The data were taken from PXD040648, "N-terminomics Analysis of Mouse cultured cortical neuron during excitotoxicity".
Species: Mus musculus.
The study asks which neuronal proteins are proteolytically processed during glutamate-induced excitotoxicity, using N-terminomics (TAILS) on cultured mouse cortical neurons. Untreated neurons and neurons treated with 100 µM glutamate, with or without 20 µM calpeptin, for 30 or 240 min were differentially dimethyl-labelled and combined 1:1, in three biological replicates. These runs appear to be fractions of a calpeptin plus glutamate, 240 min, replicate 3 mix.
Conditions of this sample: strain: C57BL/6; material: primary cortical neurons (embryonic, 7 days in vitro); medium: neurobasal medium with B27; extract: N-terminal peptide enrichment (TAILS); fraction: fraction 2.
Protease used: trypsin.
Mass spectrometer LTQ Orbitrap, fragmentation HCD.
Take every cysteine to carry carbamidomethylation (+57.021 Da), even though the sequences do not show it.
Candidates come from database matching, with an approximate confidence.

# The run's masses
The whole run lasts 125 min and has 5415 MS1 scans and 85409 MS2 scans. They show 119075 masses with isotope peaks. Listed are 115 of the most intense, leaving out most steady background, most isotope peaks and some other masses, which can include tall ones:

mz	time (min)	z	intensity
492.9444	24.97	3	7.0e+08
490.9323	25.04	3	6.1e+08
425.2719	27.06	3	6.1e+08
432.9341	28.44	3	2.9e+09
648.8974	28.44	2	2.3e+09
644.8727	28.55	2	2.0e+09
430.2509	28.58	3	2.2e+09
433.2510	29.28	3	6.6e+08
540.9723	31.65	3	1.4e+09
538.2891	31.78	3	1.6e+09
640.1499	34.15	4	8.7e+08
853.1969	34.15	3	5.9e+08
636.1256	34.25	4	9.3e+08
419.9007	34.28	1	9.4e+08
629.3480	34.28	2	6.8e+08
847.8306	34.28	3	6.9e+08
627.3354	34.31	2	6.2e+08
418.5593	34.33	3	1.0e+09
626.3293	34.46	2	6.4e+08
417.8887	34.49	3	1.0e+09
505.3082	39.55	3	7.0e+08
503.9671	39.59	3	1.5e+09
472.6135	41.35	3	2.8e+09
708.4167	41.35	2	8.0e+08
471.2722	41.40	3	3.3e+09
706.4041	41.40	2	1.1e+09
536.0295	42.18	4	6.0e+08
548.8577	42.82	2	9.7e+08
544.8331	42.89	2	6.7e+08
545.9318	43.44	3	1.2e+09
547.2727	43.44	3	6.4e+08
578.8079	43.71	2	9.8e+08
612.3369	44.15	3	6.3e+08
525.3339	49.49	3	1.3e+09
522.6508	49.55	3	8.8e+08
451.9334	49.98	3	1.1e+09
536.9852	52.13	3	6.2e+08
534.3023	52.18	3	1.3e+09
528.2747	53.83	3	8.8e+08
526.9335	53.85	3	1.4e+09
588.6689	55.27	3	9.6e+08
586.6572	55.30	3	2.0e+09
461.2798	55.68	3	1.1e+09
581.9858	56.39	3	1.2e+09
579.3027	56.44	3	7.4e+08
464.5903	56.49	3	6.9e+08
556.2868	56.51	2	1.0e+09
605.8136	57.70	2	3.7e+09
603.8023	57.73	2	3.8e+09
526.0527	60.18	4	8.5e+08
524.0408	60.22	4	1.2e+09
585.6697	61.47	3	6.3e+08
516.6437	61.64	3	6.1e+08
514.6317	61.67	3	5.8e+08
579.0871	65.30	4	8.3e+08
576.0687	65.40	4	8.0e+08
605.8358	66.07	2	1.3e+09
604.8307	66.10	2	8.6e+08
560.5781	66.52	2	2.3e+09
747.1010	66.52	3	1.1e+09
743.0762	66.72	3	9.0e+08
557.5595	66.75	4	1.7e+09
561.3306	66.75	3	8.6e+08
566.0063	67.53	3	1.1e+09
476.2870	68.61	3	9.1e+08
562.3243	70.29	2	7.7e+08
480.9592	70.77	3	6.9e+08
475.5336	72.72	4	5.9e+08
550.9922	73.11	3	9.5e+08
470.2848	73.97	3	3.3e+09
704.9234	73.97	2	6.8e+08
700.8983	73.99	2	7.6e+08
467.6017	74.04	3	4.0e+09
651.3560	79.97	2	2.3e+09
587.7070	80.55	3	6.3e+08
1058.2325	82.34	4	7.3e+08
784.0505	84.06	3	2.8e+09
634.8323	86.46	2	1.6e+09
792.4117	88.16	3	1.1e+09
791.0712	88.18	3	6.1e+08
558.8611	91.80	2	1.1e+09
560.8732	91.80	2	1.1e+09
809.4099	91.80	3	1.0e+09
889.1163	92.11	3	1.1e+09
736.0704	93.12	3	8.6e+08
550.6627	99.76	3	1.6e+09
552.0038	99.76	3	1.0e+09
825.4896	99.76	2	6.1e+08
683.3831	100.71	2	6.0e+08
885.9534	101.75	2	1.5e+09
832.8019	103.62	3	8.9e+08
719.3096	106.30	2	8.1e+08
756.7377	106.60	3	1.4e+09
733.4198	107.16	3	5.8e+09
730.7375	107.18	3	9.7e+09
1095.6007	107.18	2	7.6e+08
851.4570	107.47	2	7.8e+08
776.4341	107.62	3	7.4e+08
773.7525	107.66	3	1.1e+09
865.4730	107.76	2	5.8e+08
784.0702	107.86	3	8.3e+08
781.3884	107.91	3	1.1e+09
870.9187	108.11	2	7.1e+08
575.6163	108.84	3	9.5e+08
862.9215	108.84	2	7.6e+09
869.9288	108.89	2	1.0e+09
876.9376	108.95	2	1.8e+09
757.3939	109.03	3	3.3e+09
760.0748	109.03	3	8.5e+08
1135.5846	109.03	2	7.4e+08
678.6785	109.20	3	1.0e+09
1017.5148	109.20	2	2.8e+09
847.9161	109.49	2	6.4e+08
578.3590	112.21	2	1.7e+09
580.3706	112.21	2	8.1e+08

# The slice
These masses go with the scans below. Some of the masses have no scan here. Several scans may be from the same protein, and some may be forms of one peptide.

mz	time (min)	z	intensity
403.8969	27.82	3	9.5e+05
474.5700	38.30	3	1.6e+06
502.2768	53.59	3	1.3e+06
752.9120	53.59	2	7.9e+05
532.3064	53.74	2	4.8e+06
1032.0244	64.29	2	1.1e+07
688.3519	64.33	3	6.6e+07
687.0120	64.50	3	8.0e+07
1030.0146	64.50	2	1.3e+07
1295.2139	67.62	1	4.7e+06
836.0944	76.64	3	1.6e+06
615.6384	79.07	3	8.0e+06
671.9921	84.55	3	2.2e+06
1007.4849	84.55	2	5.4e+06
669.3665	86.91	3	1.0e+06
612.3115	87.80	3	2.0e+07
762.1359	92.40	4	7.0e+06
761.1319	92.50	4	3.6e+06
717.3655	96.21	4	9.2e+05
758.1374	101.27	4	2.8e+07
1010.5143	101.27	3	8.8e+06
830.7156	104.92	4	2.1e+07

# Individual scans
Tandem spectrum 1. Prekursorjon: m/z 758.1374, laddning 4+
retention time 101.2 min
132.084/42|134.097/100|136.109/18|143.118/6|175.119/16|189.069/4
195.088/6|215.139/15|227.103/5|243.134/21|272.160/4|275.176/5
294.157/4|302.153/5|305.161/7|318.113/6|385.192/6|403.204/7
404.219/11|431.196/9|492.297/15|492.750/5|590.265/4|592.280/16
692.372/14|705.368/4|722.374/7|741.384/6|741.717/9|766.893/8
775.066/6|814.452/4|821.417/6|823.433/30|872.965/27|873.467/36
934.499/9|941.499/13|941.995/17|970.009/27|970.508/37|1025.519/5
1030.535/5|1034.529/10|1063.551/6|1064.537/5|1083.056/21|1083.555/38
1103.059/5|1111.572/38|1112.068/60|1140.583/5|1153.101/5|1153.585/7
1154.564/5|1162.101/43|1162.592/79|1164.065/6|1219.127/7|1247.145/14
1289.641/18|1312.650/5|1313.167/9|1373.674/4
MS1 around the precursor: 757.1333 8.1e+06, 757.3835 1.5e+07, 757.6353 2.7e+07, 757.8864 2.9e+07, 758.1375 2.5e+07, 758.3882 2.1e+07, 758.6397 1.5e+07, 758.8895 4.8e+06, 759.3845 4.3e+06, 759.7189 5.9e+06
Labelled peaks: 175.119 y1 +R, 492.297 y4 +AVF, 692.372 y6 +AE, 821.417 y7 +E, 934.499 y8 +L, 1063.551 y9 +E, 1289.641 y11 +PE, 766.893 y13^2+ +SR, 823.433 y14^2+ +L, 872.965 y15^2+ +V, 941.499 y16^2+ +H, 970.009 y17^2+ +G, 1034.529 y18^2+ +E, 1083.056 y19^2+ +P, 722.374 y19^3+, 1111.572 y20^2+ +G, 741.384 y20^3+, 1162.101 y21^2+ +T, 775.066 y21^3+, 1247.145 y23^2+ +GI, 1312.650 y24^2+ +M, 305.161 y2-NH3, 1025.519 y18-H2O^2+, 1103.059 y20-NH3^2+, 1153.101 y21-H2O^2+, 1153.585 y21-NH3^2+, 136.109 a1, 272.160 GIT internal, 294.157 GHV internal, 302.153 MGI internal, 318.113 EMG internal, 403.204 MGIT internal, 431.196 LEMG internal, 741.717 y20^3+ isotope, 873.467 y15^2+ isotope, 941.995 y16^2+ isotope, 970.508 y17^2+ isotope, 1083.555 y19^2+ isotope, 1112.068 y20^2+ isotope
Potential peptides:
  [+32.0564]-MLEMGITGPEGHVLSRPEELEAEAVFR | good

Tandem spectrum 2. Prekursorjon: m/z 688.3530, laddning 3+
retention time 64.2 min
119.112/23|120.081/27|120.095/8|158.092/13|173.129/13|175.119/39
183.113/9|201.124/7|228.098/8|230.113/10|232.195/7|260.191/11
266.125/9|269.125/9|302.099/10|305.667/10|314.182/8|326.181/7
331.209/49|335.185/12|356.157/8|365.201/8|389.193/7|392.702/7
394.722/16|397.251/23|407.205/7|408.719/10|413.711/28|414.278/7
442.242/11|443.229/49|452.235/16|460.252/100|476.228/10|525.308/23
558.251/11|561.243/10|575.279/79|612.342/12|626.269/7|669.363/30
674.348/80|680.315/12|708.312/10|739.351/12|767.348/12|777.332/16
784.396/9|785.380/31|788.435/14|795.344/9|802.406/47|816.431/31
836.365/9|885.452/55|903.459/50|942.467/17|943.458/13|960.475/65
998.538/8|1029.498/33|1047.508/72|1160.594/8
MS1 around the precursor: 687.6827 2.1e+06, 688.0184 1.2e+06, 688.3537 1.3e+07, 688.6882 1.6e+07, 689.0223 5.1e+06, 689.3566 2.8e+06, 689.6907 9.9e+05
Labelled peaks: 175.119 y1 +R, 331.209 y3 +GV, 460.252 y4 +E, 575.279 y5 +D, 674.348 y6 +V, 802.406 y7 +Q, 960.475 y9 +GT, 1047.508 y10 +S, 260.191 b2 +[+32.0564]-NL, 397.251 b3 +H, 525.308 b4 +Q, 612.342 b5 +S, 669.363 b6 +G, 335.185 b6^2+, 816.431 b7 +F, 408.719 b7^2+, 903.459 b8 +S, 452.235 b8^2+, 1160.594 b11 +LSG, 158.092 y1-NH3, 314.182 y3-NH3, 442.242 y4-H2O, 443.229 y4-NH3, 558.251 y5-NH3, 784.396 y7-H2O, 785.380 y7-NH3, 392.702 y7-H2O^2+, 942.467 y9-H2O, 1029.498 y10-H2O, 326.181 b6-H2O^2+, 885.452 b8-H2O, 998.538 b9-H2O, 119.112 a1, 232.195 a2, 788.435 a7, 173.129 SL-CO internal, 183.113 SL-H2O internal, 201.124 SL internal, 230.113 TQ internal, 266.125 HQ internal, 302.099 DEG internal, 120.081 imm(F)
Potential peptides:
  [+32.0564]-NLHQSGFSLSGTQVDEGVR | good

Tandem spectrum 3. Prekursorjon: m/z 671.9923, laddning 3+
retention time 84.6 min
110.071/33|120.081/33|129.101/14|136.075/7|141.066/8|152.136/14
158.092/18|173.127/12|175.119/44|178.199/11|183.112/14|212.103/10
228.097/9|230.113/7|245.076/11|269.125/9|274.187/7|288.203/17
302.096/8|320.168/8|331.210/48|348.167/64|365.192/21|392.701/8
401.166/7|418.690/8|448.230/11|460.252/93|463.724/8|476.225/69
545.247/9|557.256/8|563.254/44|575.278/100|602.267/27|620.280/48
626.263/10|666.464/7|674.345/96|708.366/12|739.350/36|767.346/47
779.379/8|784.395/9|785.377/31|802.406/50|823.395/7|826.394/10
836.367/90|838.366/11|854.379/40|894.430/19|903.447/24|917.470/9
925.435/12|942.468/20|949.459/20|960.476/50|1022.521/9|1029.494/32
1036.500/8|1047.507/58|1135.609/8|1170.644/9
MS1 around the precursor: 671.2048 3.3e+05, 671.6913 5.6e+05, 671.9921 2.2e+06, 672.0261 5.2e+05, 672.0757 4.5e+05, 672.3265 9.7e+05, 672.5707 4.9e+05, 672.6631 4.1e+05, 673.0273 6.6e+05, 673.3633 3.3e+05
Labelled peaks: 175.119 y1 +R, 274.187 y2 +V, 331.210 y3 +G, 460.252 y4 +E, 575.278 y5 +D, 674.345 y6 +V, 802.406 y7 +Q, 903.447 y8 +T, 960.476 y9 +G, 1047.507 y10 +S, 365.192 b3 +NLH, 476.225 b4 +Q[-17.0265], 563.254 b5 +S, 620.280 b6 +G, 767.346 b7 +F, 854.379 b8 +S, 158.092 y1-NH3, 784.395 y7-H2O, 785.377 y7-NH3, 392.701 y7-H2O^2+, 942.468 y9-H2O, 1029.494 y10-H2O, 348.167 b3-NH3, 545.247 b5-H2O, 602.267 b6-H2O, 836.367 b8-H2O, 418.690 b8-H2O^2+, 949.459 b9-H2O, 448.230 a4, 739.350 a7, 212.103 TQ-H2O internal, 230.113 TQ internal, 245.076 DE internal, 302.096 DEG internal, 401.166 VDEG internal, 110.071 imm(H), 120.081 imm(F)
Potential peptides:
  NLHQ[-17.0265]SGFSLSGTQVDEGVR | tentative
  N[-17.0265]LHQSGFSLSGTQVDEGVR | speculative
Positional isomers that this scan does not fully resolve.

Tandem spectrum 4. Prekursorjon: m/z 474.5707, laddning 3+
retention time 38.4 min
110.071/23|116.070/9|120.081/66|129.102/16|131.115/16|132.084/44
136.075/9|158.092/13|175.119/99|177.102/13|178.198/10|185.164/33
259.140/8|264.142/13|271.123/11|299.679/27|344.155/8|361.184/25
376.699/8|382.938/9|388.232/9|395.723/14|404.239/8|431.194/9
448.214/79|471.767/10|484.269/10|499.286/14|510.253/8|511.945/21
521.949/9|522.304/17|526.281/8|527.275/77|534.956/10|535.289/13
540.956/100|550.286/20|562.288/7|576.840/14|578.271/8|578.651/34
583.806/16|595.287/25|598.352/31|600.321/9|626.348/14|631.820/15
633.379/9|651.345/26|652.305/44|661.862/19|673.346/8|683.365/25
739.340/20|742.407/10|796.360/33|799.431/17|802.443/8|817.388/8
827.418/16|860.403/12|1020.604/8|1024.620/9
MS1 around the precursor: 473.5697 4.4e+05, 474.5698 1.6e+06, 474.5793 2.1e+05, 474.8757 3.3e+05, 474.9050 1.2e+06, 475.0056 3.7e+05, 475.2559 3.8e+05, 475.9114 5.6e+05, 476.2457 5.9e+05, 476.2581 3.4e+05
Labelled peaks: 175.119 y1 +R, 361.184 y3 +GE, 448.214 y4 +S, 595.287 y5 +F, 652.305 y6 +G, 739.340 y7 +S, 796.360 y8 +G, 631.820 y13^2+, 527.275 b5, 264.142 b5^2+, 626.348 b6 +V, 683.365 b7 +G, 827.418 b9 +SG, 158.092 y1-NH3, 344.155 y3-NH3, 431.194 y4-NH3, 510.253 b5-NH3, 376.699 b8-H2O^2+, 132.084 a1, 499.286 a5, 598.352 a6, 799.431 a9, 120.081 imm(F)
Potential peptides:
  [+28.0313]-MRGPGVGSGFSGER | good

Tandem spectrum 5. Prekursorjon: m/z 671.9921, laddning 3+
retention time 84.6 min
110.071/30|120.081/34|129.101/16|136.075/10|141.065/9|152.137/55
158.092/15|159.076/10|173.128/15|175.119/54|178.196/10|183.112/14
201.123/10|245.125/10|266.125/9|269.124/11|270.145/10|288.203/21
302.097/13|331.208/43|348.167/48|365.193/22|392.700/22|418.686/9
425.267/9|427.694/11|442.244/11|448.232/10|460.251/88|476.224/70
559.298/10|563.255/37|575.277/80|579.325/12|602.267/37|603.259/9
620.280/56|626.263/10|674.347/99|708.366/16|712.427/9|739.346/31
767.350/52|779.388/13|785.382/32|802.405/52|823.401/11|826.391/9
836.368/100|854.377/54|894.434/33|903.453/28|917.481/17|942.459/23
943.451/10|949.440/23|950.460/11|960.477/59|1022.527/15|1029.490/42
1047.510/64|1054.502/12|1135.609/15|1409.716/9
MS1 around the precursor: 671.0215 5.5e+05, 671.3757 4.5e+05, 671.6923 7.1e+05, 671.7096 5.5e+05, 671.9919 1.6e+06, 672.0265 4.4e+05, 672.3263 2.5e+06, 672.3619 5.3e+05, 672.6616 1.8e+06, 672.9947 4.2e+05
Relative to scan 2, the neutral mass is about 49.08 Da lighter. Recurring here: that scan's y1, y3, y4, y5, y6, y7, y9 and y10. Moved by the same mass: scan 2's b4 to 476.224, b5 to 563.255, b6 to 620.280, b7 to 767.350, b8 to 854.377.
Labelled peaks: 175.119 y1 +R, 331.208 y3 +GV, 460.251 y4 +E, 575.277 y5 +D, 674.347 y6 +V, 802.405 y7 +Q, 903.453 y8 +T, 960.477 y9 +G, 1047.510 y10 +S, 950.460 y18^2+, 365.193 b3 +NLH, 476.224 b4 +Q[-17.0265], 563.255 b5 +S, 620.280 b6 +G, 767.350 b7 +F, 854.377 b8 +S, 427.694 b8^2+, 1054.502 b10 +LS, 158.092 y1-NH3, 442.244 y4-H2O, 785.382 y7-NH3, 392.700 y7-H2O^2+, 942.459 y9-H2O, 943.451 y9-NH3, 1029.490 y10-H2O, 348.167 b3-NH3, 602.267 b6-H2O, 603.259 b6-NH3, 836.368 b8-H2O, 418.686 b8-H2O^2+, 949.440 b9-H2O, 448.232 a4, 141.065 GT-H2O internal, 159.076 GT internal, 173.128 SL-CO internal, 183.112 SL-H2O internal, 201.123 SL internal, 302.097 DEG internal, 110.071 imm(H), 120.081 imm(F)
Potential peptides:
  NLHQ[-17.0265]SGFSLSGTQVDEGVR | tentative
  N[-17.0265]LHQSGFSLSGTQVDEGVR | speculative
Positional isomers that this scan does not fully resolve.

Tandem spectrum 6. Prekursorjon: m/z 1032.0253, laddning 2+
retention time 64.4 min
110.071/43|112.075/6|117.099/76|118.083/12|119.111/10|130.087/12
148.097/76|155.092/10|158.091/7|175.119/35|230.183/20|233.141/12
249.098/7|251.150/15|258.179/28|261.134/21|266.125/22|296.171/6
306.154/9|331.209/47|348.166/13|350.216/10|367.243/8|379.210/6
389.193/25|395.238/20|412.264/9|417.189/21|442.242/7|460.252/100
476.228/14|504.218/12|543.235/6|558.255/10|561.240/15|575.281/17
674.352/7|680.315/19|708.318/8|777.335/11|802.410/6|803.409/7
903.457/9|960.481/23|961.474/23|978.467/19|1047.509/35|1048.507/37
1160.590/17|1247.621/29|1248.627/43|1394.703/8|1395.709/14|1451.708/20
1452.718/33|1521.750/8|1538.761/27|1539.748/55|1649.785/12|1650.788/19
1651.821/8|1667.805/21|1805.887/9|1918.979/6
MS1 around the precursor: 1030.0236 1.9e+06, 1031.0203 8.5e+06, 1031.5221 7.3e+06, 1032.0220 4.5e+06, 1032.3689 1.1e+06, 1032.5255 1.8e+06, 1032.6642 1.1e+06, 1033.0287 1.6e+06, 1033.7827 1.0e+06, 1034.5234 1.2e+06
The same neutral mass as scan 2, at another charge and at about the same time. Recurring here: scan 2's y1, y3, y4, y5, y6, y7, y9 and y10.
Labelled peaks: 175.119 y1 +R, 331.209 y3 +GV, 460.252 y4 +E, 575.281 y5 +D, 674.352 y6 +V, 802.410 y7 +Q, 960.481 y9 +GT, 1047.509 y10 +S, 1247.621 y12 +SL, 1394.703 y13 +F, 1451.708 y14 +G, 1538.761 y15 +S, 903.457 b8, 1160.590 b11 +LSG, 158.091 y1-NH3, 442.242 y4-H2O, 558.255 y5-NH3, 1649.785 y16-NH3, 119.111 a1, 379.210 LHQ internal, 110.071 imm(H), 1048.507 y10 isotope, 1248.627 y12 isotope, 1452.718 y14 isotope, 1650.788 y16-NH3 isotope
Potential peptides:
  [+32.0564]-NLHQSGFSLSGTQVDEGVR | good

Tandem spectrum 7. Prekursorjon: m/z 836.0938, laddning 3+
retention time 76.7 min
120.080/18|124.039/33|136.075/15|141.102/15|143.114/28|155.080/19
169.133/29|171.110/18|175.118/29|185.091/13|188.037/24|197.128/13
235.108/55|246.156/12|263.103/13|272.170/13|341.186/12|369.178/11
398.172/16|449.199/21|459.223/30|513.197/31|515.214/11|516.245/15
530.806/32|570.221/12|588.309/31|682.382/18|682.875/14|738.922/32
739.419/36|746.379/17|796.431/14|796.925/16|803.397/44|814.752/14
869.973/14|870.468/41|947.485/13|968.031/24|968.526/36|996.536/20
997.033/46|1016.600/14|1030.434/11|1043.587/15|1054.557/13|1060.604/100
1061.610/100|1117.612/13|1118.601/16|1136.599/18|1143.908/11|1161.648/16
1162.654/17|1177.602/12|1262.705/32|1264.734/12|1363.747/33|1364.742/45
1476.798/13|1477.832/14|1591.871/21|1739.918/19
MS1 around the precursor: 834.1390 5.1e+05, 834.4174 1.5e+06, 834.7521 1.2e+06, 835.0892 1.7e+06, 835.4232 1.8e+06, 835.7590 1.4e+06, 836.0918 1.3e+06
Labelled peaks: 175.118 y1 +R, 588.309 y6, 746.379 y8 +GT, 803.397 y9 +G, 1060.604 y11 +PK[+32.0564], 530.806 y11^2+, 1161.648 y12 +T, 1262.705 y13 +T, 1363.747 y14 +T, 682.382 y14^2+, 738.922 y15^2+ +L, 1591.871 y16 +D, 796.431 y16^2+, 869.973 y17^2+ +F, 968.031 y19^2+ +PV, 996.536 y20^2+ +G, 515.214 b4, 1030.434 b9, 1043.587 y11-NH3, 369.178 DGPV internal, 459.223 PVFD internal, 120.080 imm(F), 136.075 imm(Y), 739.419 y15^2+ isotope, 796.925 y16^2+ isotope, 968.526 y19^2+ isotope, 997.033 y20^2+ isotope, 1061.610 y11 isotope, 1162.654 y12 isotope, 1364.742 y14 isotope
Potential peptides:
  [+32.0564]-GM[+15.9949]YDGPVFDLTTTPK[+32.0564]GGTPAGSTR | good

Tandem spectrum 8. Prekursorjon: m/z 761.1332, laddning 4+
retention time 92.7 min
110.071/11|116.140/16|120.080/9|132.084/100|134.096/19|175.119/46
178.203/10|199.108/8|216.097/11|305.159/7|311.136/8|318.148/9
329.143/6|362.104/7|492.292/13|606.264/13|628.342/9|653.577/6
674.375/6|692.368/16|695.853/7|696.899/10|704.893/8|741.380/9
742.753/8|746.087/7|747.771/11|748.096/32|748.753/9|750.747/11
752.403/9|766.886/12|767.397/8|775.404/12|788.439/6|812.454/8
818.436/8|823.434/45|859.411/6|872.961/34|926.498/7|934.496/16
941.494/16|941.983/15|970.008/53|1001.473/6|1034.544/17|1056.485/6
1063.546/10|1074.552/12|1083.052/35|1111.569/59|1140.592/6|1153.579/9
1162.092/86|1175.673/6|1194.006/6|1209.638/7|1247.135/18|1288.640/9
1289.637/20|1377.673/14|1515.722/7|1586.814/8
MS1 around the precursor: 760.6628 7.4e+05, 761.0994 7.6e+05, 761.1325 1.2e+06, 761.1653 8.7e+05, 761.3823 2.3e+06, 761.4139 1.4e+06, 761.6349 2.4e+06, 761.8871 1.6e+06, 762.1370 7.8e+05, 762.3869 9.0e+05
Compared with scan 1, the neutral mass is about 11.98 Da heavier. The peaks in common include that scan's y16^2+, y17^2+, y18^2+, y19^2+, y20^2+, y20^3+, y21^2+ and y23^2+.
Labelled peaks: 175.119 y1 +R, 492.292 y4 +AVF, 692.368 y6 +AE, 934.496 y8 +LE, 1063.546 y9 +E, 1289.637 y11 +PE, 766.886 y13^2+ +SR, 823.434 y14^2+ +L, 872.961 y15^2+ +V, 941.494 y16^2+ +H, 970.008 y17^2+ +G, 1034.544 y18^2+ +E, 1083.052 y19^2+ +P, 1111.569 y20^2+ +G, 741.380 y20^3+, 1162.092 y21^2+ +T, 1247.135 y23^2+ +GI, 606.264 b5, 305.159 y2-NH3, 674.375 y6-H2O, 1515.722 y13-NH3, 1074.552 y19-NH3^2+, 1153.579 y21-NH3^2+, 1209.638 y22-H2O^2+, 859.411 b8-H2O, 110.071 imm(H), 120.080 imm(F)
Potential peptides:
  [+28.0313]-M[+15.9949]LEMGITGPEGHVLSRPEELEAEAVFR | fair
  [+28.0313]-MLEM[+15.9949]GITGPEGHVLSRPEELEAEAVFR | speculative
Positional isomers that this scan does not fully resolve.

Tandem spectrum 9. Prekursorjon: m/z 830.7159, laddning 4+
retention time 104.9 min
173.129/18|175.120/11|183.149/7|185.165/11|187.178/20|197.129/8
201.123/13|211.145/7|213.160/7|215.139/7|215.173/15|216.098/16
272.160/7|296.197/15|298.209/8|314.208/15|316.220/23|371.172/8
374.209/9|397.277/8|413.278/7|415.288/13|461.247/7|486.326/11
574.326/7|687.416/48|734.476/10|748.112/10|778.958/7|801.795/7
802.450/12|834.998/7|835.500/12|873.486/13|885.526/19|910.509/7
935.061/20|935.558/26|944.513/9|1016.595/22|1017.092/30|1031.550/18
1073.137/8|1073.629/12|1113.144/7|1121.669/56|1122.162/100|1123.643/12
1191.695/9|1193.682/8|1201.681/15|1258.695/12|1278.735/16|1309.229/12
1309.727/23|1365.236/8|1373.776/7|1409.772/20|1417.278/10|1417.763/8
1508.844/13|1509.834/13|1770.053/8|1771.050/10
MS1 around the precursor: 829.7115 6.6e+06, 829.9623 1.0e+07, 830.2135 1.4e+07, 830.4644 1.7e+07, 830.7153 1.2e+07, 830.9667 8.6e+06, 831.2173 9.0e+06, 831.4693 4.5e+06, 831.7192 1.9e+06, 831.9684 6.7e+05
Labelled peaks: 175.120 y1 +R, 374.209 y3 +QA, 461.247 y4 +S, 574.326 y5 +I, 687.416 y6 +L, 802.450 y7 +D, 873.486 y8 +A, 944.513 y9 +A, 1031.550 y10 +S, 1191.695 y11 +K[+32.0564], 1278.735 y12 +S, 1409.772 y13 +M, 1508.844 y14 +V, 834.998 y15^2+ +K[+32.0564], 1770.053 y16 +T, 885.526 y16^2+, 935.061 y17^2+ +V, 1016.595 y18^2+ +Y, 1073.137 y19^2+ +L, 1121.669 y20^2+ +P, 748.112 y20^3+, 1201.681 y21^2+ +C, 1258.695 y22^2+ +N, 1309.229 y23^2+ +T, 1373.776 b25^2+, 1113.144 y20-NH3^2+, 1365.236 b25-NH3^2+, 173.129 TV-CO internal, 183.149 PL-CO internal, 197.129 IT-H2O internal, 201.123 TV internal, 211.145 PL internal, 215.139 IT internal, 216.098 SQ internal, 272.160 TVA internal, 296.197 ITV-H2O internal, 314.208 ITV internal, 734.476 PLYVTK[+32.0564] internal, 835.500 y15^2+ isotope, 935.558 y17^2+ isotope, 1017.092 y18^2+ isotope, 1073.629 y19^2+ isotope, 1122.162 y20^2+ isotope, 1309.727 y23^2+ isotope, 1509.834 y14 isotope, 1771.050 y16 isotope
Potential peptides:
  [+32.0564]-AITVASQTNCPLYVTK[+32.0564]VMSK[+32.0564]SAADLISQAR | good

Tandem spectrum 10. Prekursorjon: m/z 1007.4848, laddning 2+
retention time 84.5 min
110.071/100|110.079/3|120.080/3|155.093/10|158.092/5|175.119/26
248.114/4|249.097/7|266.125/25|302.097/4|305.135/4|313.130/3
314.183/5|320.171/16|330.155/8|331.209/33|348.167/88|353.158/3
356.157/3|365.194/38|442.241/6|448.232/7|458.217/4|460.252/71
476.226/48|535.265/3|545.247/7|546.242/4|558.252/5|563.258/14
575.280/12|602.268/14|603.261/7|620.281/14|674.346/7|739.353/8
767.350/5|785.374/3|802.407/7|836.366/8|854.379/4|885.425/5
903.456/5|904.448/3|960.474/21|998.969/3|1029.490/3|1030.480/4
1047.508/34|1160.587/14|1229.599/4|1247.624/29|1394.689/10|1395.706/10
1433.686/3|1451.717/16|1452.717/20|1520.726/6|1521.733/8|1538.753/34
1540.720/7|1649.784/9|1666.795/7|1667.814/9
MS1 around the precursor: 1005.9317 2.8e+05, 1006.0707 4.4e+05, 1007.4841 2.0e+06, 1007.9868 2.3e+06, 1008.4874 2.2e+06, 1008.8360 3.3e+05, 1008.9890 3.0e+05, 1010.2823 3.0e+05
Compared with scan 6, the neutral mass is about 49.08 Da lighter. The peaks in common include that scan's y6, y7, y9, y10, y12, y13, y14 and y15. Moved by the same mass: scan 6's b8 to 854.379.
Labelled peaks: 175.119 y1 +R, 331.209 y3 +GV, 460.252 y4 +E, 575.280 y5 +D, 674.346 y6 +V, 802.407 y7 +Q, 903.456 y8 +T, 960.474 y9 +G, 1047.508 y10 +S, 1160.587 y11 +L, 1247.624 y12 +S, 1394.689 y13 +F, 1451.717 y14 +G, 1538.753 y15 +S, 1666.795 y16 +Q, 348.167 b3 +N[-17.0265]LH, 476.226 b4 +Q, 563.258 b5 +S, 620.281 b6 +G, 767.350 b7 +F, 854.379 b8 +S, 158.092 y1-NH3, 314.183 y3-NH3, 442.241 y4-H2O, 558.252 y5-NH3, 785.374 y7-NH3, 1029.490 y10-H2O, 1030.480 y10-NH3, 1520.726 y15-H2O, 1521.733 y15-NH3, 1649.784 y16-NH3, 330.155 b3-H2O, 458.217 b4-H2O, 545.247 b5-H2O, 602.268 b6-H2O, 836.366 b8-H2O, 320.171 a3, 448.232 a4, 535.265 a5, 739.353 a7, 998.969 parent-NH3^2+, 266.125 HQ internal, 302.097 DEG internal, 353.158 HQS internal, 110.071 imm(H), 120.080 imm(F), 1452.717 y14 isotope
Potential peptides:
  N[-17.0265]LHQSGFSLSGTQVDEGVR | fair

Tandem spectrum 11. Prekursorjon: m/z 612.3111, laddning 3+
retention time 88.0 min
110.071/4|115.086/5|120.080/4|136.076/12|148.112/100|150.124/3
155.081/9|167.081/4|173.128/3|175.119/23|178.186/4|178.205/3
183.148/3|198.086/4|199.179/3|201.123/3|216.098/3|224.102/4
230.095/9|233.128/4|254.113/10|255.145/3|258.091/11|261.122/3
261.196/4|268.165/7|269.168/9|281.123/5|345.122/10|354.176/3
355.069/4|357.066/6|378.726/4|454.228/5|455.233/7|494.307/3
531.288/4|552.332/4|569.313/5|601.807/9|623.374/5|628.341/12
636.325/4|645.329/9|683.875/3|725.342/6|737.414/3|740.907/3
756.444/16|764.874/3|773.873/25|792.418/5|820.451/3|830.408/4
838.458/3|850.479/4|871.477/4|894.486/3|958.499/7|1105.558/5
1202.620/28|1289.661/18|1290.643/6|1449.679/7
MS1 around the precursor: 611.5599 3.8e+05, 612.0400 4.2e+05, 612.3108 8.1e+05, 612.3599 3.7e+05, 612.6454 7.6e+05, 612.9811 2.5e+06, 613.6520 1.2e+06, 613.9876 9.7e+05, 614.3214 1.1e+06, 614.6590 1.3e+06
Labelled peaks: 175.119 y1 +R, 494.307 y3 +YK[+28.0313], 756.444 y5 +YV, 378.726 y5^2+, 871.477 y6 +D, 958.499 y7 +S, 1105.558 y8 +F, 1202.620 y9 +P, 601.807 y9^2+, 1289.661 y10 +S, 645.329 y10^2+, 1449.679 y11 +C, 725.342 y11^2+, 773.873 y12^2+ +P, 830.408 y13^2+ +I, 636.325 y10-H2O^2+, 764.874 y12-H2O^2+, 148.112 a1, 261.196 a2, 230.095 PC-CO internal, 258.091 PC internal, 345.122 PCS internal, 120.080 imm(F), 136.076 imm(Y)
Potential peptides:
  [+28.0313]-FIPCSPFSDYVYK[+28.0313]R | good

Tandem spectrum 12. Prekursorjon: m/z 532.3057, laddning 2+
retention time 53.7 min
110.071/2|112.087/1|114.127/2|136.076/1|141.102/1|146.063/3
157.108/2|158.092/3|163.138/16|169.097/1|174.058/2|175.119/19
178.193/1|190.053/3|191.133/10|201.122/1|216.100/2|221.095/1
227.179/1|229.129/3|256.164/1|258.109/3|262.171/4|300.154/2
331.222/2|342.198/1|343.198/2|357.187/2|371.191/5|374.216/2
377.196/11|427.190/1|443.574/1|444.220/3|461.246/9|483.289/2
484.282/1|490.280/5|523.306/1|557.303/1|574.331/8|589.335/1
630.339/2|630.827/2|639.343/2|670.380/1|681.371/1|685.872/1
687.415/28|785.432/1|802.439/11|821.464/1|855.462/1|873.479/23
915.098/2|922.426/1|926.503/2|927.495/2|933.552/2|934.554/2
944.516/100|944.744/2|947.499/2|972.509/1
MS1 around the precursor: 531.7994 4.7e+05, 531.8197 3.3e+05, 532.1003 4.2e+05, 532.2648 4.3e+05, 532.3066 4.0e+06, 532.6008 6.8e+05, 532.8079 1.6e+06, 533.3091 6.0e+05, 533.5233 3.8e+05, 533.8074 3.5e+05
Compared with scan 9, this peptide measures about 2256.24 Da lighter. Recurring here: scan 9's y1, y3, y4, y5, y6, y7, y8 and y9.
Labelled peaks: 175.119 y1 +R, 374.216 y3 +QA, 461.246 y4 +S, 574.331 y5 +I, 687.415 y6 +L, 802.439 y7 +D, 873.479 y8 +A, 944.516 y9 +A, 191.133 b2 +[+32.0564]-SA, 262.171 b3 +A, 377.196 b4 +D, 490.280 b5 +L, 157.108 y1-H2O, 158.092 y1-NH3, 229.129 y2-NH3, 357.187 y3-NH3, 444.220 y4-NH3, 557.303 y5-NH3, 855.462 y8-H2O, 926.503 y9-H2O, 927.495 y9-NH3, 163.138 a2, 523.306 parent-H2O^2+, 201.122 IS internal, 216.100 SQ internal, 258.109 AAD internal, 300.154 ADL internal, 371.191 AADL internal, 112.087 imm(R-NH3)
Potential peptides:
  [+32.0564]-SAADLISQAR | good

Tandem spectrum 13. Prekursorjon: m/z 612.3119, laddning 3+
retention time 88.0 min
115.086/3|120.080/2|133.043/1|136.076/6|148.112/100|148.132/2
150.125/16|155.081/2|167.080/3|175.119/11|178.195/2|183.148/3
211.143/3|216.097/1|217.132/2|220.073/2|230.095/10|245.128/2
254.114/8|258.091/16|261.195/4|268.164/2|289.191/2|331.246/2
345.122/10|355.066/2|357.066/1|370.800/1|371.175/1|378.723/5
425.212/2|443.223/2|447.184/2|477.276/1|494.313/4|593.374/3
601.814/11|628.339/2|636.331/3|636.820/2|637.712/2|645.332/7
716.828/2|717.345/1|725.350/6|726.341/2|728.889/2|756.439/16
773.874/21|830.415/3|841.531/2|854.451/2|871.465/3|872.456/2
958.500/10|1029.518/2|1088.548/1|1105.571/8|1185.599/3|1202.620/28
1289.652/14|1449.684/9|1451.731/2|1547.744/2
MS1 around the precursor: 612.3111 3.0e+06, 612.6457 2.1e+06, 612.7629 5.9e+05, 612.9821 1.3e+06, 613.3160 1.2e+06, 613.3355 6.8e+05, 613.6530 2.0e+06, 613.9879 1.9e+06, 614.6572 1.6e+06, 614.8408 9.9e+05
The same precursor as scan 11 and at about the same time. Shared peaks include scan 11's y9, y9^2+, y10, y10^2+, y11, y11^2+, y12^2+ and y13^2+.
Labelled peaks: 175.119 y1 +R, 331.246 y2 +K[+28.0313], 494.313 y3 +Y, 593.374 y4 +V, 756.439 y5 +Y, 378.723 y5^2+, 871.465 y6 +D, 958.500 y7 +S, 1105.571 y8 +F, 1202.620 y9 +P, 601.814 y9^2+, 1289.652 y10 +S, 645.332 y10^2+, 1449.684 y11 +C, 725.350 y11^2+, 773.874 y12^2+ +P, 830.415 y13^2+ +I, 289.191 b2 +[+28.0313]-FI, 854.451 y6-NH3, 1088.548 y8-NH3, 1185.599 y9-NH3, 636.331 y10-H2O^2+, 636.820 y10-NH3^2+, 716.828 y11-NH3^2+, 148.112 a1, 261.195 a2, 183.148 IP-CO internal, 211.143 IP internal, 217.132 PF-CO internal, 230.095 PC-CO internal, 245.128 PF internal, 258.091 PC internal, 345.122 PCS internal, 371.175 IPC internal, 120.080 imm(F), 133.043 imm(C(cam)), 136.076 imm(Y)
Potential peptides:
  [+28.0313]-FIPCSPFSDYVYK[+28.0313]R | good

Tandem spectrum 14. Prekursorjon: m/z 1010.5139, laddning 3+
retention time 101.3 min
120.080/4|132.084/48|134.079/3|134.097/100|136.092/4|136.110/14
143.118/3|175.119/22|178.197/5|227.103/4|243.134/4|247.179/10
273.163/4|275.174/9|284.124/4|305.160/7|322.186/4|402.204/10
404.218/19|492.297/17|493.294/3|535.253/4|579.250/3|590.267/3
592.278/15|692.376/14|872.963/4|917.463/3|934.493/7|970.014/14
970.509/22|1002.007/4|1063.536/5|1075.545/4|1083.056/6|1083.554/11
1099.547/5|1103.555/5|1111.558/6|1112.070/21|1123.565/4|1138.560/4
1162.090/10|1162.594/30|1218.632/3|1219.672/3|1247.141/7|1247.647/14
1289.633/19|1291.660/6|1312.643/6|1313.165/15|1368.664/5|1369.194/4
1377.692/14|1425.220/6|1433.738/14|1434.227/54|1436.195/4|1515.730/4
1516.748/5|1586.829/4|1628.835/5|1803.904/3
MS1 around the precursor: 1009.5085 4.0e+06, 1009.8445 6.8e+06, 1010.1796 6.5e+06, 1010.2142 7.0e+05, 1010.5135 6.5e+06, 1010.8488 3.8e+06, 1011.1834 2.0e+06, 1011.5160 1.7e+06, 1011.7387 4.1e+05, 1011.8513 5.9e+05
The same neutral mass as scan 1, at another charge and at about the same time. Shared peaks include that scan's y11, y15^2+, y17^2+, y19^2+, y20^2+, y21^2+, y23^2+ and y24^2+.
Labelled peaks: 175.119 y1 +R, 322.186 y2 +F, 492.297 y4 +AV, 692.376 y6 +AE, 934.493 y8 +LE, 1063.536 y9 +E, 1289.633 y11 +PE, 872.963 y15^2+, 970.014 y17^2+ +GH, 1083.056 y19^2+ +PE, 1111.558 y20^2+ +G, 1162.090 y21^2+ +T, 1218.632 y22^2+ +I, 1247.141 y23^2+ +G, 1312.643 y24^2+ +M, 1433.738 y26^2+ +LE, 305.160 y2-NH3, 402.204 y7-H2O^2+, 917.463 y8-NH3, 1515.730 y13-NH3, 1628.835 y14-NH3, 1368.664 y25-NH3^2+, 1425.220 y26-NH3^2+, 136.110 a1, 284.124 GPE internal, 120.080 imm(F), 970.509 y17^2+ isotope, 1083.554 y19^2+ isotope, 1247.647 y23^2+ isotope
Potential peptides:
  [+32.0564]-MLEMGITGPEGHVLSRPEELEAEAVFR | good

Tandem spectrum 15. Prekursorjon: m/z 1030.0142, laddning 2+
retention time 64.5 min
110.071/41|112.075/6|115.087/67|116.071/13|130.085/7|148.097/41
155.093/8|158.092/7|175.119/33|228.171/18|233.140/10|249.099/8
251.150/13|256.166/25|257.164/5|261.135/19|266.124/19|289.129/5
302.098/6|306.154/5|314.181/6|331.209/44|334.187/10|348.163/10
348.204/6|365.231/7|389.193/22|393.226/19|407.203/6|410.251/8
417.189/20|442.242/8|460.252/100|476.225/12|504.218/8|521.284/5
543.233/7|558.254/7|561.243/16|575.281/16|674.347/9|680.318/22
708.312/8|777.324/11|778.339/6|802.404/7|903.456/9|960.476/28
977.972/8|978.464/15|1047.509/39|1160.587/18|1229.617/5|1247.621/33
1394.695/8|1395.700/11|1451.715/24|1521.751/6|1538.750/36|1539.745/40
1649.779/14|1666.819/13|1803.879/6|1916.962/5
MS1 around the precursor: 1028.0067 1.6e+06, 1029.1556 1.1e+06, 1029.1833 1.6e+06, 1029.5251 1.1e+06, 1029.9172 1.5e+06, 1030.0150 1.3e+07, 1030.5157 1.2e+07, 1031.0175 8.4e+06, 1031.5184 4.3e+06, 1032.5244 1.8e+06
Relative to scan 6, the neutral mass is about 4.02 Da lighter. Recurring here: scan 6's y6, y7, y9, y10, y12, y13, y14 and y15.
Labelled peaks: 175.119 y1 +R, 331.209 y3 +GV, 460.252 y4 +E, 575.281 y5 +D, 674.347 y6 +V, 802.404 y7 +Q, 903.456 y8 +T, 960.476 y9 +G, 1047.509 y10 +S, 1160.587 y11 +L, 1247.621 y12 +S, 1394.695 y13 +F, 1451.715 y14 +G, 1538.750 y15 +S, 1666.819 y16 +Q, 1803.879 y17 +H, 1916.962 y18 +L, 256.166 b2 +[+28.0313]-NL, 393.226 b3 +H, 521.284 b4 +Q, 158.092 y1-NH3, 257.164 y2-NH3, 314.181 y3-NH3, 442.242 y4-H2O, 558.254 y5-NH3, 1229.617 y12-H2O, 1649.779 y16-NH3, 115.087 a1, 228.171 a2, 365.231 a3, 251.150 LH internal, 266.124 HQ internal, 302.098 DEG internal, 110.071 imm(H), 1395.700 y13 isotope, 1539.745 y15 isotope
Potential peptides:
  [+28.0313]-NLHQSGFSLSGTQVDEGVR | good

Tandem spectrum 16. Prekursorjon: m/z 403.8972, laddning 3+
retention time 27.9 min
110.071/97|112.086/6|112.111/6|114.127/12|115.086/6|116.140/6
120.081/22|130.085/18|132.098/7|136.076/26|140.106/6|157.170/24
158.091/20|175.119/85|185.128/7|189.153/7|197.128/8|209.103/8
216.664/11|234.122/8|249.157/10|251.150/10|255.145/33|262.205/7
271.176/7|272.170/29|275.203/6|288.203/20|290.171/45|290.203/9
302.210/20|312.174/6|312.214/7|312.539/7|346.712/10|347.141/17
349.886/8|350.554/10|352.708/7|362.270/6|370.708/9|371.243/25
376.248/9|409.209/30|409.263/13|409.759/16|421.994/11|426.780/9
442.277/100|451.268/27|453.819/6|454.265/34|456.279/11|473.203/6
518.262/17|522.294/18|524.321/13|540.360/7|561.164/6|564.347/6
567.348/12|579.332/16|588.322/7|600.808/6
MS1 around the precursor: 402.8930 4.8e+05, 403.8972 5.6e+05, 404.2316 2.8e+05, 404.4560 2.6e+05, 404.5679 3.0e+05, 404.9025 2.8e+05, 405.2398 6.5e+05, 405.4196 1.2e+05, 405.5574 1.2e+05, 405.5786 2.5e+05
Labelled peaks: 175.119 y1 +R, 272.170 y2 +P, 371.243 y3 +V, 442.277 y4 +A, 579.332 y5 +H, 290.171 y5^2+, 346.712 y6^2+ +L, 518.262 b4, 158.091 y1-NH3, 255.145 y2-NH3, 454.265 b4-CH4SO, 567.348 b5-CH4SO, 157.170 a1, 197.128 VP internal, 209.103 HA internal, 251.150 LH internal, 110.071 imm(H), 112.086 imm(R-NH3)
Potential peptides:
  [+28.0313]-K[+28.0313]M[+15.9949]ADLHAVPR | good

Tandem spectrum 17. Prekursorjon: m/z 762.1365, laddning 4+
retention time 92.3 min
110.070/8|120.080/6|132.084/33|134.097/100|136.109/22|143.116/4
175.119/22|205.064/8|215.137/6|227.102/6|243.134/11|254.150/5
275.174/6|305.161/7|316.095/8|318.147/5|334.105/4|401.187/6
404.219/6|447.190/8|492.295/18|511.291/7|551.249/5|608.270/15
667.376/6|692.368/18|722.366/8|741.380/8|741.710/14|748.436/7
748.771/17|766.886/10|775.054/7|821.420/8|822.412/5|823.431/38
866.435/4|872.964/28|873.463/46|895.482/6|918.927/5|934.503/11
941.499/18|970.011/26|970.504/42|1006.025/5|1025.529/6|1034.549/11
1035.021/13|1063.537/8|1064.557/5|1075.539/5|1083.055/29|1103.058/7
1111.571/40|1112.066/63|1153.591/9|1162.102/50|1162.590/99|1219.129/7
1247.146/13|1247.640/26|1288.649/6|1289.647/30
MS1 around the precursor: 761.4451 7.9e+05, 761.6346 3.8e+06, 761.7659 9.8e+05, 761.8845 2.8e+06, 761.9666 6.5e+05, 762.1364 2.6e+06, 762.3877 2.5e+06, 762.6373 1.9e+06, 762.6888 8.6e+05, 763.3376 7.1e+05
Relative to scan 1, the neutral mass is about 16.00 Da heavier. Shared peaks include that scan's y17^2+, y19^2+, y19^3+, y20^2+, y20^3+, y21^2+, y21^3+ and y23^2+.
Labelled peaks: 175.119 y1 +R, 492.295 y4 +AVF, 692.368 y6 +AE, 821.420 y7 +E, 934.503 y8 +L, 1063.537 y9 +E, 1289.647 y11 +PE, 766.886 y13^2+ +SR, 823.431 y14^2+ +L, 872.964 y15^2+ +V, 941.499 y16^2+ +H, 970.011 y17^2+ +G, 1083.055 y19^2+ +PE, 722.366 y19^3+, 1111.571 y20^2+ +G, 741.380 y20^3+, 1162.102 y21^2+ +T, 775.054 y21^3+, 1247.146 y23^2+ +GI, 305.161 y2-NH3, 1025.529 y18-H2O^2+, 1103.058 y20-NH3^2+, 1153.591 y21-NH3^2+, 275.174 b2-H2O, 404.219 b3-H2O, 215.137 IT internal, 227.102 PE internal, 243.134 LE internal, 110.070 imm(H), 120.080 imm(F), 741.710 y20^3+ isotope, 873.463 y15^2+ isotope, 970.504 y17^2+ isotope, 1112.066 y20^2+ isotope, 1247.640 y23^2+ isotope
Potential peptides:
  [+32.0564]-M[+15.9949]LEMGITGPEGHVLSRPEELEAEAVFR | fair
  [+32.0564]-MLEM[+15.9949]GITGPEGHVLSRPEELEAEAVFR | speculative
Positional isomers that this scan does not fully resolve.

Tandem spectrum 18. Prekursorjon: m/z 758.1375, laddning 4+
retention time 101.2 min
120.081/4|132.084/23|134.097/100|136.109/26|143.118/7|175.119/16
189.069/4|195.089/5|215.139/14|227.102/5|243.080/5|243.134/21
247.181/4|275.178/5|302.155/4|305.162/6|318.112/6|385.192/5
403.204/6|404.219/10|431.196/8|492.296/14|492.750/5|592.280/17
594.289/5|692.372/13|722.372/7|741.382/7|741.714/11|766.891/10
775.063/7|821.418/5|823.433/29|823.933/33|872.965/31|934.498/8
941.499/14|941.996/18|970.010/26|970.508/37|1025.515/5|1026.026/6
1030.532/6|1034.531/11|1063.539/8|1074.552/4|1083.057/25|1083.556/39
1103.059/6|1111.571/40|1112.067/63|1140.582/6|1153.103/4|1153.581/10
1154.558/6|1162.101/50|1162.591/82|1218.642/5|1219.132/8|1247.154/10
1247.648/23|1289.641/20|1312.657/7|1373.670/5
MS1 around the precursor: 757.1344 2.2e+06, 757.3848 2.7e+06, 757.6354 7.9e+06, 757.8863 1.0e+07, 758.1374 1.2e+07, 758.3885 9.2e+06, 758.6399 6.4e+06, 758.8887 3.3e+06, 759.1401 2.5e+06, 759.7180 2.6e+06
The same precursor as scan 1 and at about the same time. Recurring here: that scan's y19^2+, y19^3+, y20^2+, y20^3+, y21^2+, y21^3+, y23^2+ and y24^2+.
Labelled peaks: 175.119 y1 +R, 492.296 y4 +AVF, 692.372 y6 +AE, 821.418 y7 +E, 934.498 y8 +L, 1063.539 y9 +E, 1289.641 y11 +PE, 766.891 y13^2+ +SR, 823.433 y14^2+ +L, 872.965 y15^2+ +V, 941.499 y16^2+ +H, 970.010 y17^2+ +G, 1034.531 y18^2+ +E, 1083.057 y19^2+ +P, 722.372 y19^3+, 1111.571 y20^2+ +G, 741.382 y20^3+, 1162.101 y21^2+ +T, 775.063 y21^3+, 1218.642 y22^2+ +I, 1247.154 y23^2+ +G, 1312.657 y24^2+ +M, 594.289 b5, 305.162 y2-NH3, 1025.515 y18-H2O^2+, 1026.026 y18-NH3^2+, 1074.552 y19-NH3^2+, 1103.059 y20-NH3^2+, 1153.103 y21-H2O^2+, 1153.581 y21-NH3^2+, 136.109 a1, 189.069 MG internal, 195.089 GH internal, 215.139 IT internal, 227.102 PE internal, 243.134 LE internal, 302.155 MGI internal, 318.112 EMG internal, 403.204 MGIT internal, 431.196 LEMG internal, 120.081 imm(F), 741.714 y20^3+ isotope, 823.933 y14^2+ isotope, 941.996 y16^2+ isotope, 970.508 y17^2+ isotope, 1083.556 y19^2+ isotope, 1112.067 y20^2+ isotope, 1247.648 y23^2+ isotope
Potential peptides:
  [+32.0564]-MLEMGITGPEGHVLSRPEELEAEAVFR | good

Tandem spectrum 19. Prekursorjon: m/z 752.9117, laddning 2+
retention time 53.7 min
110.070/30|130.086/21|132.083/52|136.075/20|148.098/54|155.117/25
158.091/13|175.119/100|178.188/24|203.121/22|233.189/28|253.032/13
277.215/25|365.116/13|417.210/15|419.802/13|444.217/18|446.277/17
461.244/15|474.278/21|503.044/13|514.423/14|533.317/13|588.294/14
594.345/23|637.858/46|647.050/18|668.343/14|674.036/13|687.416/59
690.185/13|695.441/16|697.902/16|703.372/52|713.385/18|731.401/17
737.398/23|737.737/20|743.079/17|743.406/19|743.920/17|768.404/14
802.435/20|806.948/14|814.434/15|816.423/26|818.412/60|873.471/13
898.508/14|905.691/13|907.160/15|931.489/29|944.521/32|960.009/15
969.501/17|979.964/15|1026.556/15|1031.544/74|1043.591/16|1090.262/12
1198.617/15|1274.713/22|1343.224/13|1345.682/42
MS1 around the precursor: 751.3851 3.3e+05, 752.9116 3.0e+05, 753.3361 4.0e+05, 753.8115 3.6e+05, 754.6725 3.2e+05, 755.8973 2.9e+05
Against scan 12, this peptide measures about 441.21 Da heavier. Shared peaks include scan 12's y1, y4, y6, y7, y8 and y9. Moved by the same mass: scan 12's b3 to 703.372 (b7 here), b4 to 818.412 (b8 here), b5 to 931.489 (b9 here).
Labelled peaks: 175.119 y1 +R, 461.244 y4 +SQA, 687.416 y6 +LI, 802.435 y7 +D, 873.471 y8 +A, 944.521 y9 +A, 1031.544 y10 +S, 594.345 y11^2+ +K[+28.0313], 1274.713 y12 +S, 637.858 y12^2+, 474.278 b4, 703.372 b7 +SAA, 818.412 b8 +D, 931.489 b9 +L, 158.091 y1-NH3, 444.217 y4-NH3, 1026.556 b10-H2O, 203.121 a2, 446.277 a4, 743.920 parent-H2O^2+
Potential peptides:
  VMSK[+28.0313]SAADLISQAR | good

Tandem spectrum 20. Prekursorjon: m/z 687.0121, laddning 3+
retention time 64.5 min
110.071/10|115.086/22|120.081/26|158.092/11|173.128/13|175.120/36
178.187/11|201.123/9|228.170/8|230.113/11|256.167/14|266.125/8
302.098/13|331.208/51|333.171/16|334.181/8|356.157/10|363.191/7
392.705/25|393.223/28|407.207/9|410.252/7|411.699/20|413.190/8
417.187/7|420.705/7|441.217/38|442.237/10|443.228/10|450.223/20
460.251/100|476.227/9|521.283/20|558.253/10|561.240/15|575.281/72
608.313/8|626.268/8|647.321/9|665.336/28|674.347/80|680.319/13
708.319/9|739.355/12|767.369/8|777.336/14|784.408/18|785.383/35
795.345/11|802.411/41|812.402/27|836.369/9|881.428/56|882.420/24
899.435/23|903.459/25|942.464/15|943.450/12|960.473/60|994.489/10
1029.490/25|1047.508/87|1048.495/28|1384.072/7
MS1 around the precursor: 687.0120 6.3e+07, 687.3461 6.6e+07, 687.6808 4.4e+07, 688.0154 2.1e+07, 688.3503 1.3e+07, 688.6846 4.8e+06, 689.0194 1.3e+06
The same neutral mass as scan 15, at another charge and at about the same time. Shared peaks include that scan's y3, y4, y5, y6, y7, y8, y9 and y10.
Labelled peaks: 175.120 y1 +R, 331.208 y3 +GV, 460.251 y4 +E, 575.281 y5 +D, 674.347 y6 +V, 802.411 y7 +Q, 903.459 y8 +T, 960.473 y9 +G, 1047.508 y10 +S, 256.167 b2 +[+28.0313]-NL, 393.223 b3 +H, 521.283 b4 +Q, 608.313 b5 +S, 665.336 b6 +G, 333.171 b6^2+, 812.402 b7 +F, 899.435 b8 +S, 450.223 b8^2+, 158.092 y1-NH3, 442.237 y4-H2O, 443.228 y4-NH3, 558.253 y5-NH3, 785.383 y7-NH3, 392.705 y7-H2O^2+, 942.464 y9-H2O, 943.450 y9-NH3, 1029.490 y10-H2O, 647.321 b6-H2O, 881.428 b8-H2O, 882.420 b8-NH3, 441.217 b8-H2O^2+, 115.086 a1, 228.170 a2, 784.408 a7, 173.128 SL-CO internal, 201.123 SL internal, 230.113 TQ internal, 266.125 HQ internal, 302.098 DEG internal, 110.071 imm(H), 120.081 imm(F)
Potential peptides:
  [+28.0313]-NLHQSGFSLSGTQVDEGVR | good

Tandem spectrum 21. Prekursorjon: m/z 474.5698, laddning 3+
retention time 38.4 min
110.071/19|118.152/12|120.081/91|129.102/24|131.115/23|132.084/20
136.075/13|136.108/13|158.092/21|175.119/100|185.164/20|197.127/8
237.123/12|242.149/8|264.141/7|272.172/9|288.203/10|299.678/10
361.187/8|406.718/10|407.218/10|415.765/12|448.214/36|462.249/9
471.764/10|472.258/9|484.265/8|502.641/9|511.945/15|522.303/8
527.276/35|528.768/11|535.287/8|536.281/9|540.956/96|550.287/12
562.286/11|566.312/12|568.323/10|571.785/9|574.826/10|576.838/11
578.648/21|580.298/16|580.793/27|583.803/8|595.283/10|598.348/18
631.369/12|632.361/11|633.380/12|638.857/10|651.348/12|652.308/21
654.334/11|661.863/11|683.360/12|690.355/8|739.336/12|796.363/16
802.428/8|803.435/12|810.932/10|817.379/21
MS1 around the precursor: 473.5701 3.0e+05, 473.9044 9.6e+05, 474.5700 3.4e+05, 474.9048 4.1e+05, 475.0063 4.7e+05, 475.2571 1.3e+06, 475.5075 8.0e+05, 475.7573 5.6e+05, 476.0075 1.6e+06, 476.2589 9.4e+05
Same precursor as scan 4 and at about the same time. Shared peaks include that scan's b7, y1, y3, y4, y5, y6, y7 and y8.
Labelled peaks: 175.119 y1 +R, 361.187 y3 +GE, 448.214 y4 +S, 595.283 y5 +F, 652.308 y6 +G, 739.336 y7 +S, 796.363 y8 +G, 527.276 b5, 264.141 b5^2+, 683.360 b7 +VG, 158.092 y1-NH3, 132.084 a1, 120.081 imm(F)
Potential peptides:
  [+28.0313]-MRGPGVGSGFSGER | good

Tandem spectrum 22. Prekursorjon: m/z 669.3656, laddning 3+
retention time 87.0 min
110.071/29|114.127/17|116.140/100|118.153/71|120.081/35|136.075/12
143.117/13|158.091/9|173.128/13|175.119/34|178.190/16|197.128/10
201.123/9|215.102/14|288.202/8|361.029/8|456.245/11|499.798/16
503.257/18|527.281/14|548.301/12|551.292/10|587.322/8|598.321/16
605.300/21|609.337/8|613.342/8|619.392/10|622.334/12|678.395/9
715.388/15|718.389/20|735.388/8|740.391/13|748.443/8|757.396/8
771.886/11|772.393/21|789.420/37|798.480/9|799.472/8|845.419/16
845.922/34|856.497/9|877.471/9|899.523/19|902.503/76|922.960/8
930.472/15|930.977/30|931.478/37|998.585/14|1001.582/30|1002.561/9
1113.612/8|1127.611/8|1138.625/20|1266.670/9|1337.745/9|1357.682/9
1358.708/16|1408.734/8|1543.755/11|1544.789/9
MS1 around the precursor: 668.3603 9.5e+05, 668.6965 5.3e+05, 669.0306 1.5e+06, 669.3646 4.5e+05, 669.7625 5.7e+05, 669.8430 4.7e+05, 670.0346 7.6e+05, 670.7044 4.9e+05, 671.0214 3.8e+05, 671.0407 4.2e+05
Labelled peaks: 175.119 y1 +R, 605.300 y7, 718.389 y8 +L, 789.420 y9 +A, 902.503 y10 +L, 1001.582 y11 +V, 1138.625 y12 +H, 1266.670 y13 +Q, 1337.745 y14 +A, 215.102 b2 +[+28.0313]-AD, 456.245 b4 +LQ, 527.281 b5 +A, 598.321 b6 +A, 740.391 b8 +AA, 503.257 b10^2+ +QH, 609.337 b12^2+ +VL, 158.091 y1-NH3, 772.393 y9-NH3, 110.071 imm(H)
Potential peptides:
  [+28.0313]-ADLQAAAAQHVLALTGAGSGR | good

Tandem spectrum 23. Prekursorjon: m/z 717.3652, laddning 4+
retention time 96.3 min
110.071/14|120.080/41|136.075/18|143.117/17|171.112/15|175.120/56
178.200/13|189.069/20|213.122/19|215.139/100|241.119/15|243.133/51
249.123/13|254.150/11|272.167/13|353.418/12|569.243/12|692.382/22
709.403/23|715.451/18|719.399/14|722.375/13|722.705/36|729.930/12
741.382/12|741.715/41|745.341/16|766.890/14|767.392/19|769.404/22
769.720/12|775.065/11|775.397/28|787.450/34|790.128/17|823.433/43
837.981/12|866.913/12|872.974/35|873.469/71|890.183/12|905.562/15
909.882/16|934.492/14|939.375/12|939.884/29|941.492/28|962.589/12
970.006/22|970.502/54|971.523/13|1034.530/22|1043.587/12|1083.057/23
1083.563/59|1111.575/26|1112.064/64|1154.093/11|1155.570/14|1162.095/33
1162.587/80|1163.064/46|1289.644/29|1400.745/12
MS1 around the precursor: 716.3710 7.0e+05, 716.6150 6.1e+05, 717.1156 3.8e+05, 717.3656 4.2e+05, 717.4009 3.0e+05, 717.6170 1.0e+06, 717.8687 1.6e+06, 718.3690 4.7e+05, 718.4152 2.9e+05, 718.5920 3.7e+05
Against scan 14, the neutral mass is about 163.09 Da lighter. Recurring here: scan 14's y6, y8, y11, y15^2+, y17^2+, y19^2+, y20^2+ and y21^2+.
Labelled peaks: 175.120 y1 +R, 692.382 y6, 934.492 y8 +LE, 1289.644 y11 +PEE, 766.890 y13^2+ +SR, 823.433 y14^2+ +L, 872.974 y15^2+ +V, 941.492 y16^2+ +H, 970.006 y17^2+ +G, 1034.530 y18^2+ +E, 1083.057 y19^2+ +P, 722.375 y19^3+, 1111.575 y20^2+ +G, 741.382 y20^3+, 1162.095 y21^2+ +T, 775.065 y21^3+, 243.133 b2 +LE, 215.139 a2, 110.071 imm(H), 120.080 imm(F), 767.392 y13^2+ isotope, 775.397 y21^3+ isotope, 873.469 y15^2+ isotope, 1162.587 y21^2+ isotope
Potential peptides:
  LEMGITGPEGHVLSRPEELEAEAVFR | firm

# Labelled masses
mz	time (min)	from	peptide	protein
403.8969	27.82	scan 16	[+28.0313]-K[+28.0313]M[+15.9949]ADLHAVPR	Dpysl3
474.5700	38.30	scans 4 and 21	[+28.0313]-MRGPGVGSGFSGER	Hgh1
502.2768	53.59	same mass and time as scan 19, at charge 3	VMSK[+28.0313]SAADLISQAR	Dpysl3
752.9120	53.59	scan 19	VMSK[+28.0313]SAADLISQAR	Dpysl3
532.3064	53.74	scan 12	[+32.0564]-SAADLISQAR	Dpysl3
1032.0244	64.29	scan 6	[+32.0564]-NLHQSGFSLSGTQVDEGVR	Dpysl3
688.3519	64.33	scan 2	[+32.0564]-NLHQSGFSLSGTQVDEGVR	Dpysl3
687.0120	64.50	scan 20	[+28.0313]-NLHQSGFSLSGTQVDEGVR	Dpysl3
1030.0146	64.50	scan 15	[+28.0313]-NLHQSGFSLSGTQVDEGVR	Dpysl3
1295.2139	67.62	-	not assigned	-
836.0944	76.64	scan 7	[+32.0564]-GM[+15.9949]YDGPVFDLTTTPK[+32.0564]GGTPAGSTR	Dpysl3
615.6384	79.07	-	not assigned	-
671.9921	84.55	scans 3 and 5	NLHQ[-17.0265]SGFSLSGTQVDEGVR (uncertain)	Dpysl3, if the peptide is right
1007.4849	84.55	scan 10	N[-17.0265]LHQSGFSLSGTQVDEGVR (uncertain)	Dpysl3, if the peptide is right
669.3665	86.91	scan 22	[+28.0313]-ADLQAAAAQHVLALTGAGSGR	Hgh1
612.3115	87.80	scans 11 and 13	[+28.0313]-FIPCSPFSDYVYK[+28.0313]R	Dpysl3
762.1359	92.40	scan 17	[+32.0564]-M[+15.9949]LEMGITGPEGHVLSRPEELEAEAVFR (site uncertain)	Dpysl3
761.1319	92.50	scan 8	[+28.0313]-M[+15.9949]LEMGITGPEGHVLSRPEELEAEAVFR (site uncertain)	Dpysl3
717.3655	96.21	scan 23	LEMGITGPEGHVLSRPEELEAEAVFR	Dpysl3
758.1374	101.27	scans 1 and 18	[+32.0564]-MLEMGITGPEGHVLSRPEELEAEAVFR	Dpysl3
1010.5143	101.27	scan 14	[+32.0564]-MLEMGITGPEGHVLSRPEELEAEAVFR	Dpysl3
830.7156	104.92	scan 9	[+32.0564]-AITVASQTNCPLYVTK[+32.0564]VMSK[+32.0564]SAADLISQAR	Dpysl3

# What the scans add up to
- Scans 1, 2, 6, 7, 8, 9, 11, 12, 13, 14, 15, 16, 17, 18, 19, 20 and 23: 9 peptides of Dihydropyrimidinase-related protein 3 (Dpysl3, Q62188). These scans cover residues 212-268, 468-481, 487-520 and 532-550 of its 570 residues. Scans 3, 5 and 10 may belong here too.
- Scans 4, 21 and 22: 2 peptides of Protein HGH1 homolog (Hgh1, Q8C3I8). These scans cover residues 1-14 and 40-60 of its 393 residues.